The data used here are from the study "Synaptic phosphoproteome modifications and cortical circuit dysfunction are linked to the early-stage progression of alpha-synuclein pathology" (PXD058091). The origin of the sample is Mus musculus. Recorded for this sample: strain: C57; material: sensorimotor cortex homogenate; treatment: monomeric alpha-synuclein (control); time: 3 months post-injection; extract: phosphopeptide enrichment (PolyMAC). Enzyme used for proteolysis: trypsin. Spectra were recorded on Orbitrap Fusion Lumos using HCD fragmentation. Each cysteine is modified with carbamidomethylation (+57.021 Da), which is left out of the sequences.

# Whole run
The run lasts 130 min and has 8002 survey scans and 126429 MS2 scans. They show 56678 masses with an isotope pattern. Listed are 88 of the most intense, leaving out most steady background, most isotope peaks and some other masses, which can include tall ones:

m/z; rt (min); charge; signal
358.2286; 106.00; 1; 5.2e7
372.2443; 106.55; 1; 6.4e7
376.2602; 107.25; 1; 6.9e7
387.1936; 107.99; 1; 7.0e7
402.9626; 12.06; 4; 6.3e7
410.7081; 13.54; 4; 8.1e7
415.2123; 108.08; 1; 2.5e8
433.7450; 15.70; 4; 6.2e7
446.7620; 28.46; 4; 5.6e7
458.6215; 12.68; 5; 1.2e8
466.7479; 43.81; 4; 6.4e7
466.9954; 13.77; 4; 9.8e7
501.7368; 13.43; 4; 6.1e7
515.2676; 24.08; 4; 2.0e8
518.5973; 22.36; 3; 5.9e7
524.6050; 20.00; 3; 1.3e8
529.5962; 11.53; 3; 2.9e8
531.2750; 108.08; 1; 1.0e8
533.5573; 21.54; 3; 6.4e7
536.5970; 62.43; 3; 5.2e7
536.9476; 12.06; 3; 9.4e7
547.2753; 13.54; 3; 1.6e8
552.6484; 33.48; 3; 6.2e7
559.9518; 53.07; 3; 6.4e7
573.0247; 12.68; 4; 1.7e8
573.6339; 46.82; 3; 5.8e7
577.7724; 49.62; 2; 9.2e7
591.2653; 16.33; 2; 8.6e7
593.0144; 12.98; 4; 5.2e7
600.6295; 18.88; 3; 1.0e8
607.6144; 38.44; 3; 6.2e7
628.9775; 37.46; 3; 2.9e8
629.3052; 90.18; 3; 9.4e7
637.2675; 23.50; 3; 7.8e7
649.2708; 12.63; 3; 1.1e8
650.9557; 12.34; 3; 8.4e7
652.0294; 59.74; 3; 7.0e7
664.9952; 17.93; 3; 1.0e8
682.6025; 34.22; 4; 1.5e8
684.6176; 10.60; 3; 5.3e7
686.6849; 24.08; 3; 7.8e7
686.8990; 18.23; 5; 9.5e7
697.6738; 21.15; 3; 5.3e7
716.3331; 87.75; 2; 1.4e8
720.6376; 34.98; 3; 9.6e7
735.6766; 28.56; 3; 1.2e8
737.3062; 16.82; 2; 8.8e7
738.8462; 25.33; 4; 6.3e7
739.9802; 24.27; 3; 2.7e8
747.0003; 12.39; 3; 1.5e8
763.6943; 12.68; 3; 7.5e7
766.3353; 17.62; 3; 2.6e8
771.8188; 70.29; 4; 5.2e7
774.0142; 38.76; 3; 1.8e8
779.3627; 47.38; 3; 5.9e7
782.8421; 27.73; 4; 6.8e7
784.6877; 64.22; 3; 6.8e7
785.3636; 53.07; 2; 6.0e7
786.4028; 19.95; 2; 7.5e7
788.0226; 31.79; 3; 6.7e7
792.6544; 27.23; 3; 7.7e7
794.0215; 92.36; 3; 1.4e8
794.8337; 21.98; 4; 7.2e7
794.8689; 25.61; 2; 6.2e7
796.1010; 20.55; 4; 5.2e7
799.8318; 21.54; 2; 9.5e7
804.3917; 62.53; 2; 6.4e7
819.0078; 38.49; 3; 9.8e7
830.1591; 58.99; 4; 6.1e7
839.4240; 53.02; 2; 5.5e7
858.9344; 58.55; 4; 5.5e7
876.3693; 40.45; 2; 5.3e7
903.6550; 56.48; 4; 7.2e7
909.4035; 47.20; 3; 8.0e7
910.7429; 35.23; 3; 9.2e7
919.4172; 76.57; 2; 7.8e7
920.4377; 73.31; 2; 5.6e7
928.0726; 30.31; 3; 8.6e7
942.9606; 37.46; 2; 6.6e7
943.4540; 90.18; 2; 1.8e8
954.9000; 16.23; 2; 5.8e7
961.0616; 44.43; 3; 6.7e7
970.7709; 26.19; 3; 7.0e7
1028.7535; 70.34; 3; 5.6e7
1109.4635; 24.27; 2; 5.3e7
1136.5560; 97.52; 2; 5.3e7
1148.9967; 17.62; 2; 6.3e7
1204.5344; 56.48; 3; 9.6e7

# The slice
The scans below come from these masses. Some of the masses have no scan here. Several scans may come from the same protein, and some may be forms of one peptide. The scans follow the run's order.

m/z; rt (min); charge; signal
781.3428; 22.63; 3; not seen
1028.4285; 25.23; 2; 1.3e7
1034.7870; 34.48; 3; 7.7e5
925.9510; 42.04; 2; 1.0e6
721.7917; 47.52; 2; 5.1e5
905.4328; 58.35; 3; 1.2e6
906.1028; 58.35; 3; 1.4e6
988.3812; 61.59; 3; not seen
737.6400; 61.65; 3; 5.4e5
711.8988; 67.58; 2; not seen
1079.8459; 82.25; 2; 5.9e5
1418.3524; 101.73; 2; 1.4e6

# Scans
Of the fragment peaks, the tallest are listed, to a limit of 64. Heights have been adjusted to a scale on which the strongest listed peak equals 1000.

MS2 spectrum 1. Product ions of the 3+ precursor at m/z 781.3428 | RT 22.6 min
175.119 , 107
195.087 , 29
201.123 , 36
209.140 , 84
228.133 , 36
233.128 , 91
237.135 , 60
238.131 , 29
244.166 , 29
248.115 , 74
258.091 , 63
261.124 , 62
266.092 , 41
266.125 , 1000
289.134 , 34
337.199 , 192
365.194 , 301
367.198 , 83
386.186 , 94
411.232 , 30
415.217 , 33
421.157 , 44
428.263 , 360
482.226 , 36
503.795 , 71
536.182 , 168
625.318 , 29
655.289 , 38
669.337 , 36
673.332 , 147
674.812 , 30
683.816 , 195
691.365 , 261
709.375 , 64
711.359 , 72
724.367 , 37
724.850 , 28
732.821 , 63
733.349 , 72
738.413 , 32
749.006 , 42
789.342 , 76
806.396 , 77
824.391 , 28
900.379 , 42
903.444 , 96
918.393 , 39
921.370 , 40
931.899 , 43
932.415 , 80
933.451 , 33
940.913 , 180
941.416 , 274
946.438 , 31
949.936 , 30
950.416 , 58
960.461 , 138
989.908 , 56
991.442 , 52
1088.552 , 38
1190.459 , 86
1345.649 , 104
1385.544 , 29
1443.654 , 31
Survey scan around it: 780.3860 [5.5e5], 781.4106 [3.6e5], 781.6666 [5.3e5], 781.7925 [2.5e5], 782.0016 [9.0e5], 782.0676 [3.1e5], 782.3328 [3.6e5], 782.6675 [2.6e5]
Labelled peaks: y(1) 175.12; y(4) 428.26; y(7) 789.34; b(3) 266.13; b(4) 365.19; b(6) 625.32; b(8) 900.38; y(4)-NH3 411.23; y(7)-H3PO4 691.37; b(3)-H2O 248.12; a(3) 238.13; a(4) 337.20; PCK internal 386.19; PYC internal 421.16; PYCD internal 536.18
Candidate: AGHVPYCDPCKGPNGHS[Phospho]PGVR - 0.85
From: Zinc finger FYVE domain-containing protein 1 (Zfyve1, Q810J8)

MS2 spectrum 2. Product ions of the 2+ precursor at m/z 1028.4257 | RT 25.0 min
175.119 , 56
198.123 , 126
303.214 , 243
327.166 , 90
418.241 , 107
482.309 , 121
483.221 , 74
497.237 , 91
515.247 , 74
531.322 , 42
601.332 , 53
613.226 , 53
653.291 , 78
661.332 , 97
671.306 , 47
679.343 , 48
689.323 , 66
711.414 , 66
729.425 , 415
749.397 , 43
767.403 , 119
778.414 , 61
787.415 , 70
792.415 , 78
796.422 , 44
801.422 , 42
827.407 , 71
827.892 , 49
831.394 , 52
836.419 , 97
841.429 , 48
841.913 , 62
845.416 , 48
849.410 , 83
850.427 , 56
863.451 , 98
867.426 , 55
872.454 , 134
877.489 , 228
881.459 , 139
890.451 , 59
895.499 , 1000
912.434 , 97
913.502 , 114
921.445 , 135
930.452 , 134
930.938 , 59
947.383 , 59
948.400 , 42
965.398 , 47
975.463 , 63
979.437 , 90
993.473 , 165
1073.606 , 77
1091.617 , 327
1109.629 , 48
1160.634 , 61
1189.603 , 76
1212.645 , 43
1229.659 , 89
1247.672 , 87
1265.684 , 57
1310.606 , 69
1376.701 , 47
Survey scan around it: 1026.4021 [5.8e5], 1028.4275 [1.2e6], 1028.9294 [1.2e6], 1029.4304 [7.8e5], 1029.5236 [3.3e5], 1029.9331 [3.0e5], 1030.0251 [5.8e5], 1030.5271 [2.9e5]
Labelled peaks: y(2) 303.21; y(3) 418.24; y(4) 531.32; y(6) 729.43; y(8) 993.47; y(8)^2+ 497.24; y(10) 1189.60; b(5) 613.23; y(6)-H2O 711.41; y(8)-H3PO4 895.50; y(8)-H2O 975.46; y(10)-H3PO4 1091.62; y(15)-H3PO4^2+ 845.42; b(5)-H3PO4 515.25; b(9)-H3PO4 965.40; precursor-H3PO4^2+ 979.44
Candidate: TS[Phospho]SKESS[Phospho]PVPS[Phospho]PTLDRK - 0.35; T[Phospho]SSKESS[Phospho]PVPS[Phospho]PTLDRK - 0.20; TS[Phospho]SKES[Phospho]SPVPS[Phospho]PTLDRK - 0.15; T[Phospho]SSKES[Phospho]SPVPS[Phospho]PTLDRK - 0.10
From: Spectrin beta chain, non-erythrocytic 1 (Sptbn1, Q62261), if the peptide is right

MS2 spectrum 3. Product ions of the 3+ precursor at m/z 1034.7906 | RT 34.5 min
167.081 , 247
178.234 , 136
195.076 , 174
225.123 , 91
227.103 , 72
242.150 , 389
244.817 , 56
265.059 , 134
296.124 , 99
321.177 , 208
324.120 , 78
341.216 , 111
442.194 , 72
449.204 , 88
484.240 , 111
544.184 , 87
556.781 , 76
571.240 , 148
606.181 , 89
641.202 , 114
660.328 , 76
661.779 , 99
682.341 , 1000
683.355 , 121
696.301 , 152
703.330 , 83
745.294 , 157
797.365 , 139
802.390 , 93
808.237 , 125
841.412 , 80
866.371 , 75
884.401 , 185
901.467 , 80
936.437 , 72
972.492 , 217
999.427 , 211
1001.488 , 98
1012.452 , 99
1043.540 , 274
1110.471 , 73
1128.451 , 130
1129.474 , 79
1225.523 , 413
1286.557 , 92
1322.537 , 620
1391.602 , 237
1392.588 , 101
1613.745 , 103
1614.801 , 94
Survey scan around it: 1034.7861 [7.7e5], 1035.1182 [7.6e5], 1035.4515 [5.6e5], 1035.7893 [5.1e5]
Labelled peaks: y(3) 321.18; y(4) 484.24; y(6) 682.34; y(7) 797.37; y(8) 884.40; y(9) 999.43; y(10) 1128.45; y(11) 1225.52; y(13)^2+ 745.29; b(2) 242.15; b(3) 341.22; b(8) 901.47; b(9) 972.49; b(10) 1043.54; b(16) 1613.75; b(26)^2+ 1391.60; y(10)-H2O 1110.47; y(13)-H3PO4^2+ 696.30; b(2)-NH3 225.12; EP internal 227.10; PS[Phospho] internal 265.06; PDTGA internal 442.19; PTYS internal 449.20; PDTGAE internal 571.24; PS[Phospho]PED internal 606.18
Candidate: IQVSSEKEAAPDTGAEPS[Phospho]PEDSDPTYSSK - 0.90
From: Cell cycle and apoptosis regulator protein 2 (Ccar2, Q8VDP4)

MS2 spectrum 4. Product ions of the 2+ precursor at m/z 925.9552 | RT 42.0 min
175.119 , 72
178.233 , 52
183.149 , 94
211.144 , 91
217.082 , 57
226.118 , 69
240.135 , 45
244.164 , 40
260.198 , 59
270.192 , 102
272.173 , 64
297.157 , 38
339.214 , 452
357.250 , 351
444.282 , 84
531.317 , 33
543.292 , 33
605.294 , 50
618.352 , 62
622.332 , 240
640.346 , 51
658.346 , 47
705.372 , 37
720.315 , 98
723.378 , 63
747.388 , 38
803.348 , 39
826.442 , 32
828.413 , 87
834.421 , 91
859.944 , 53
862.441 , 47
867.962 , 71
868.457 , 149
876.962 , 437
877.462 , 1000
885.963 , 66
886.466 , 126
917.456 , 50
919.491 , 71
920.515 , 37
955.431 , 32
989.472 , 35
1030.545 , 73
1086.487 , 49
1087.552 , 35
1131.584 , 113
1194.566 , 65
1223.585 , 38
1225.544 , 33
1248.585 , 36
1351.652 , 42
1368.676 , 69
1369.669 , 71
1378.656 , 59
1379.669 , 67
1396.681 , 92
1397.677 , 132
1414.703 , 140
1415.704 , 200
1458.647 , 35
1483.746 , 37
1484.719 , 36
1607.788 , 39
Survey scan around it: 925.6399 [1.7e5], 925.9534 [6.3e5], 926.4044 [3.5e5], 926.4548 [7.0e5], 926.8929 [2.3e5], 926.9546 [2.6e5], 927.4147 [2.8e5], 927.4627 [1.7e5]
Labelled peaks: y(2) 260.20; y(3) 357.25; y(4) 444.28; y(5) 531.32; y(6) 618.35; y(7) 747.39; y(8) 834.42; y(10) 1030.55; y(11) 1131.58; y(14) 1414.70; b(2) 270.19; b(6) 720.32; y(14)-NH3 1397.68; y(15)-H3PO4 1483.75; b(3)-H3PO4 339.21; b(6)-H3PO4 622.33; b(7)-H3PO4 723.38; b(7)-H2O 803.35; b(9)-H3PO4 919.49; b(10)-H2O 1086.49; b(14)-H3PO4 1396.68; precursor-H3PO4^2+ 876.96; PL-CO internal 183.15; PL internal 211.14; DT internal 217.08; y(14) isotope 1415.70
Candidate: RIS[Phospho]PADTPVSESSSPLK - 0.99
From: T-box brain protein 1 (Tbr1, Q64336)

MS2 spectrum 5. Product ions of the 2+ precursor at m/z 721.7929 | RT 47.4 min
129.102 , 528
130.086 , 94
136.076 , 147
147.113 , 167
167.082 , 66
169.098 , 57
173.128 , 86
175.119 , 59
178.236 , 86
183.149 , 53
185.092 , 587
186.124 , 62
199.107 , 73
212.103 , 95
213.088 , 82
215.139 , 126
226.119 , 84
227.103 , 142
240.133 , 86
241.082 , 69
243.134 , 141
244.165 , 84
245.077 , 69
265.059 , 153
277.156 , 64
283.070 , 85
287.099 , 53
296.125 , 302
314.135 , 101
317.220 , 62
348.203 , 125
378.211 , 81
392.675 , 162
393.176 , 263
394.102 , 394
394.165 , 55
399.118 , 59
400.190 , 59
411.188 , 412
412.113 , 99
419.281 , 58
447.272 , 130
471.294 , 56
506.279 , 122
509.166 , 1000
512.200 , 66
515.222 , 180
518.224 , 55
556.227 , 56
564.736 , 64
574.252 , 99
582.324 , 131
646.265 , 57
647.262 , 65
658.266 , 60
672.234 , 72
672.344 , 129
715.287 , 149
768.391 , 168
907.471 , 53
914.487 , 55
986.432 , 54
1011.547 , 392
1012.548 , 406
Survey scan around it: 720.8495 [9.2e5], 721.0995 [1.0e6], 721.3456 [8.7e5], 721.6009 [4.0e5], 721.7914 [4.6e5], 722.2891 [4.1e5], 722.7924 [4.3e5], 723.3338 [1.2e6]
Labelled peaks: y(2) 283.07; y(3) 412.11; y(4) 509.17; y(5) 672.23; b(2) 243.13; b(6) 658.27; y(2)-H3PO4 185.09; y(2)-H2O 265.06; y(3)-H3PO4 314.14; y(3)-H2O 394.10; y(4)-H3PO4 411.19; y(5)-H3PO4 574.25; a(2) 215.14; NGD internal 287.10; imm(Y) 136.08
Candidate: LEENGDLYPES[Phospho]P - 0.99
From: WD repeat-containing protein 41 (Wdr41, Q3UDP0)

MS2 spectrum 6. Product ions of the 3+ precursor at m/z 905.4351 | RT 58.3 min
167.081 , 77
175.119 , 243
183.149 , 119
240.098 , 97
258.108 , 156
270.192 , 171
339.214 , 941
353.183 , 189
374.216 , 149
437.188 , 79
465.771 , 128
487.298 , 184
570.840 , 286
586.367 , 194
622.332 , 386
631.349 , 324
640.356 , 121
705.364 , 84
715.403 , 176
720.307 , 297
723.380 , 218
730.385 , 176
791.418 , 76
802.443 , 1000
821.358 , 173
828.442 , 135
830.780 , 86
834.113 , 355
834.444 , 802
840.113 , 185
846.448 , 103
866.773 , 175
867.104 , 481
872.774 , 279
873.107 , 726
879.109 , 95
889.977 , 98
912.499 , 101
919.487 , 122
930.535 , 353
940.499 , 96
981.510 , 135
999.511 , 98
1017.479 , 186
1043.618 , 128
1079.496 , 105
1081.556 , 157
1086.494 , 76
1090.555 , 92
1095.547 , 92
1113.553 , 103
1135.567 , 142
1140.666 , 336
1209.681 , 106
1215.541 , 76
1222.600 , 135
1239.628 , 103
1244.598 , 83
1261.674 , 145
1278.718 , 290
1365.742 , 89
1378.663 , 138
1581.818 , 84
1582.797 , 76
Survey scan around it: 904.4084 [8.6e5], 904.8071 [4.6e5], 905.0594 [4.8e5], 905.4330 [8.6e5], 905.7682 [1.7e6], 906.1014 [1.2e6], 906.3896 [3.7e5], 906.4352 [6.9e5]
Labelled peaks: y(1) 175.12; y(3) 374.22; y(4) 487.30; y(5) 586.37; y(6) 715.40; y(7) 802.44; y(8) 930.54; y(8)^2+ 465.77; y(9) 1043.62; y(10) 1140.67; y(10)^2+ 570.84; b(2) 270.19; b(3) 437.19; b(6) 720.31; b(7) 821.36; b(9) 1017.48; y(21)-H3PO4^2+ 1090.56; b(3)-H3PO4 339.21; b(6)-H3PO4 622.33; b(7)-H3PO4 723.38; b(10)-H2O 1086.49; b(11)-H3PO4 1135.57; b(11)-H2O 1215.54; b(12)-H3PO4 1222.60; precursor-H3PO4^3+ 872.77; precursor-H3PO4^3+ isotope 873.11
Candidate: RIS[Phospho]PADTPVSESSS[Phospho]PLKSEVLAQR - 0.85; RIS[Phospho]PADTPVSESS[Phospho]SPLKSEVLAQR - 0.05
From: T-box brain protein 1 (Tbr1, Q64336)

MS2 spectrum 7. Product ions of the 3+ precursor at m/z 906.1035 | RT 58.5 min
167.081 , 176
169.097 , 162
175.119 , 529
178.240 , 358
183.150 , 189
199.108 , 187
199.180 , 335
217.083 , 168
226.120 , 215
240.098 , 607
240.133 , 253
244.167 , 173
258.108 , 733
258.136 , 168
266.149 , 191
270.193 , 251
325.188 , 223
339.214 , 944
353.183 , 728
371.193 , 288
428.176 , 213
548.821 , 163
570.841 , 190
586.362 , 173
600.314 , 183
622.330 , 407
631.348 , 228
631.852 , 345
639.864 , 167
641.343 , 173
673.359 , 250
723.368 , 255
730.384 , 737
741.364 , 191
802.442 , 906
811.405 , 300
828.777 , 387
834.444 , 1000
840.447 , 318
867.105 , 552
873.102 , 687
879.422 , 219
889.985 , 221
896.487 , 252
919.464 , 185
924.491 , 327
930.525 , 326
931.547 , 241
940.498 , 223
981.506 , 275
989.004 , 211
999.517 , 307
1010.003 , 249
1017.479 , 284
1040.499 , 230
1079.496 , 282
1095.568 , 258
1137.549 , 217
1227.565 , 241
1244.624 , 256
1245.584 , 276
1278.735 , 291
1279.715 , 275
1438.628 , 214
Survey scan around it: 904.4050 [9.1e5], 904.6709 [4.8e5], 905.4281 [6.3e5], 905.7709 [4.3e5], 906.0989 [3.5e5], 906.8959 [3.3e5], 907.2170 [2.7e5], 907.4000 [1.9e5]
Labelled peaks: y(1) 175.12; y(5) 586.36; y(7) 802.44; y(8) 930.53; y(10)^2+ 570.84; y(13)^2+ 741.36; b(2) 270.19; b(9) 1017.48; b(3)-H3PO4 339.21; b(6)-H3PO4 622.33
Candidate: RIS[Phospho]PADTPVSESSS[Phospho]PLKSEVLAQR at M+2 - 0.45; RIS[Phospho]PADTPVSES[Phospho]SSPLKSEVLAQR at M+2 - 0.20; RIS[Phospho]PADTPVSESS[Phospho]SPLKSEVLAQR at M+2 - 0.15; RIS[Phospho]PADTPVS[Phospho]ESSSPLKSEVLAQR at M+2 - 0.05
From: T-box brain protein 1 (Tbr1, Q64336)

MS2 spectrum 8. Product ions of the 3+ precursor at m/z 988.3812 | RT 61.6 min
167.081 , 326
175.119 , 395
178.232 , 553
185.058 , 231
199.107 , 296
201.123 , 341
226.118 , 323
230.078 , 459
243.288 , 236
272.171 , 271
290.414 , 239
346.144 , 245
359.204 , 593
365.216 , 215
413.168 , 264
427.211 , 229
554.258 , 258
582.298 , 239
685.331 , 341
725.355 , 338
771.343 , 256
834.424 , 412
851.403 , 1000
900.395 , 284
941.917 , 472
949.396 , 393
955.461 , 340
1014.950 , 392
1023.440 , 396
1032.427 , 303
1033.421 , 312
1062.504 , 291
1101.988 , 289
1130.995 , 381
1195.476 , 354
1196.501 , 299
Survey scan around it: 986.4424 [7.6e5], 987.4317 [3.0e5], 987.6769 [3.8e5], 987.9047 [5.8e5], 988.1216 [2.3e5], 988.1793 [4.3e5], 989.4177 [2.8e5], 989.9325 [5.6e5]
Labelled peaks: y(1) 175.12; y(2) 272.17; y(3) 359.20; y(6) 685.33; y(8) 949.40; b(2) 230.08; y(8)-H3PO4 851.40; y(9)-H2O 1032.43; y(16)-H3PO4^2+ 900.40; y(9)-H2O isotope 1033.42
Candidate: DNYDT[Phospho]IYTGCDMDRLTPS[Phospho]PNDSPR - 0.30; DNYDTIY[Phospho]TGCDMDRLTPS[Phospho]PNDSPR - 0.20; DNY[Phospho]DTIYTGCDMDRLTPS[Phospho]PNDSPR - 0.15; DNYDTIYT[Phospho]GCDMDRLTPS[Phospho]PNDSPR - 0.15
From: T-box brain protein 1 (Tbr1, Q64336), if the peptide is right

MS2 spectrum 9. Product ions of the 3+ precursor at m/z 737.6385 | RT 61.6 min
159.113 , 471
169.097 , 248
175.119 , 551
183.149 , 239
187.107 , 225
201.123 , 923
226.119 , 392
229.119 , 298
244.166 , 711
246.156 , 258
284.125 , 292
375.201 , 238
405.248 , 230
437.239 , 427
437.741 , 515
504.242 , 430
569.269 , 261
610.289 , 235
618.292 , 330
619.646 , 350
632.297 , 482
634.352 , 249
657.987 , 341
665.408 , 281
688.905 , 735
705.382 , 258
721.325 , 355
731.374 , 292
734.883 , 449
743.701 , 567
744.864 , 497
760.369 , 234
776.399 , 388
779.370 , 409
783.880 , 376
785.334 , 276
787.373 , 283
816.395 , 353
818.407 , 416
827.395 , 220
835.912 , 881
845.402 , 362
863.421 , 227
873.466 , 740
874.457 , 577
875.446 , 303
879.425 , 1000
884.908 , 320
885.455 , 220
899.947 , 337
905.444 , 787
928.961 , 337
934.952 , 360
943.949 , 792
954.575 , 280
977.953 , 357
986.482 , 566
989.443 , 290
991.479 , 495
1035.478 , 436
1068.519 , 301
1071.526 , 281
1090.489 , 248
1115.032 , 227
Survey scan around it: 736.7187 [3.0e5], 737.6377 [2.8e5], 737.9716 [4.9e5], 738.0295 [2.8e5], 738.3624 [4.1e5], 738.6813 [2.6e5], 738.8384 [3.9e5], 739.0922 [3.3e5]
Labelled peaks: y(2) 244.17; y(3) 375.20; y(5) 618.29; y(6) 731.37; y(7) 818.41; y(8) 905.44; y(9) 1068.52; b(2) 187.11; b(2)-H2O 169.10; b(6)-H3PO4 569.27; b(8)-H3PO4 785.33; a(2) 159.11
Candidate: SVAS[Phospho]NQSEMEYSSLQDMPK - 0.45; S[Phospho]VASNQSEMEYSSLQDMPK - 0.35; SVASNQS[Phospho]EMEYSSLQDMPK - 0.10
From: Cell cycle and apoptosis regulator protein 2 (Ccar2, Q8VDP4)
Another precursor seems to contribute: LKYPLEEFTTDNQQEEAR/3 at m/z 737.69, with y(1) 175.12; y(2) 246.16; b(3) 405.25; y(4) 504.24; y(5) 632.30; b(7) 873.47

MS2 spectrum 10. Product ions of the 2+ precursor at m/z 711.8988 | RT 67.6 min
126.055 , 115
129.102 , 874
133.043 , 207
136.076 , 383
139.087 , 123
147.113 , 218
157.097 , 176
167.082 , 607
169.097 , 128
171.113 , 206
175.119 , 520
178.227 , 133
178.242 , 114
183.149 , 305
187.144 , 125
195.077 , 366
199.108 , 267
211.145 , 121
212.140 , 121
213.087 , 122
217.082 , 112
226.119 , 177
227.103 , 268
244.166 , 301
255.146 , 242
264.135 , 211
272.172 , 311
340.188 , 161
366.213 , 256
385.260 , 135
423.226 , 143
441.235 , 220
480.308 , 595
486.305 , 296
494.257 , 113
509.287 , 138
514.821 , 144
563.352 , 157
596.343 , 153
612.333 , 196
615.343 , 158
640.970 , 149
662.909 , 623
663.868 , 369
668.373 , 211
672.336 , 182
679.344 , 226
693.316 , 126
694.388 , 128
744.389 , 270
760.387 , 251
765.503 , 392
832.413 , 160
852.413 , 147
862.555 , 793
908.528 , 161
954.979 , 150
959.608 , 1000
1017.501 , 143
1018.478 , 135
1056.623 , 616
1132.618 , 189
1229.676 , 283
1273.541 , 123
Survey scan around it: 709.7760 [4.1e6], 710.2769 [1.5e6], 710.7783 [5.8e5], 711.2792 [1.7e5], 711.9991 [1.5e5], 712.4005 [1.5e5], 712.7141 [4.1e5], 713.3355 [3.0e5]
Labelled peaks: y(1) 175.12; y(3) 385.26; y(7) 765.50; y(8) 862.56; y(9) 959.61; y(9)^2+ 480.31; y(11)^2+ 612.33; y(10)-H3PO4^2+ 514.82; y(11)-H3PO4^2+ 563.35; b(4)-H3PO4 366.21; precursor-H3PO4^2+ 662.91
Candidate: KAPS[Phospho]PPPLGLPLR - 0.98
From: Protein Shroom2 (Shroom2, A2ALU4)

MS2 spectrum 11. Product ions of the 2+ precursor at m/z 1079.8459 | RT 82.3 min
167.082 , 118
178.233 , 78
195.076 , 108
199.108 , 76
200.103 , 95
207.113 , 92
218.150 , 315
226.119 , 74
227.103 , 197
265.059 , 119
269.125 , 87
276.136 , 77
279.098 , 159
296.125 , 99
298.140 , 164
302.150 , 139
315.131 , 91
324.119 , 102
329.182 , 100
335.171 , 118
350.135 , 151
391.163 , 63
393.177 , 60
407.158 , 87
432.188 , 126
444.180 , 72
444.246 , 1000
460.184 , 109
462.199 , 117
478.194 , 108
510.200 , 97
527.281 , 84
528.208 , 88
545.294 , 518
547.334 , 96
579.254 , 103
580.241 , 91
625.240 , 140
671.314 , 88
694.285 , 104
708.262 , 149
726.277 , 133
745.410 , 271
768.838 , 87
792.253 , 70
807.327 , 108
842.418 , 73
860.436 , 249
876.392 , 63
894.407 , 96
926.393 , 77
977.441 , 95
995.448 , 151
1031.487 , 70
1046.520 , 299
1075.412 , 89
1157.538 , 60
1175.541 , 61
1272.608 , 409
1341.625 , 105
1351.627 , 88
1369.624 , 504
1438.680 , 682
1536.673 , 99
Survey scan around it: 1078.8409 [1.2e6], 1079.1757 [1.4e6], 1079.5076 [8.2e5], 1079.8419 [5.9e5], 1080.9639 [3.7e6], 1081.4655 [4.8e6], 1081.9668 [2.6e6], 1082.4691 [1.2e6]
Labelled peaks: no assignments
Candidate: no confident match

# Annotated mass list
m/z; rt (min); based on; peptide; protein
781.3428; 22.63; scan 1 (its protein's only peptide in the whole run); AGHVPYCDPCKGPNGHS[Phospho]PGVR; Zfyve1 (rests on one peptide)
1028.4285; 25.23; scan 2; TS[Phospho]SKESS[Phospho]PVPS[Phospho]PTLDRK (only a guess); Sptbn1, if the peptide is right
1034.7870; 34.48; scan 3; IQVSSEKEAAPDTGAEPS[Phospho]PEDSDPTYSSK; Ccar2
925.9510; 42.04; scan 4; RIS[Phospho]PADTPVSESSSPLK; Tbr1
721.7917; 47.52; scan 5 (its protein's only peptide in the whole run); LEENGDLYPES[Phospho]P; Wdr41 (rests on one peptide)
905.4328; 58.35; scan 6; RIS[Phospho]PADTPVSESSS[Phospho]PLKSEVLAQR (site uncertain); Tbr1
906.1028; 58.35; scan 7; RIS[Phospho]PADTPVSESSS[Phospho]PLKSEVLAQR at M+2 (site uncertain); Tbr1
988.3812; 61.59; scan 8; DNYDT[Phospho]IYTGCDMDRLTPS[Phospho]PNDSPR (only a guess); Tbr1, if the peptide is right
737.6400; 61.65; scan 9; SVAS[Phospho]NQSEMEYSSLQDMPK (site uncertain); Ccar2
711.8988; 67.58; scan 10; KAPS[Phospho]PPPLGLPLR; Shroom2
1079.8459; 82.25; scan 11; unlabelled; -
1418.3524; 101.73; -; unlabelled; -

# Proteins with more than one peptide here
- Scans 3 and 9: 2 peptides of Cell cycle and apoptosis regulator protein 2 (Ccar2, Q8VDP4). These scans cover residues 281-309 and 674-692 of its 922 residues.
- Scans 4, 6 and 7: 2 peptides of T-box brain protein 1 (Tbr1, Q64336). These scans cover residues 638-661 of its 681 residues. Scan 8 may belong here too.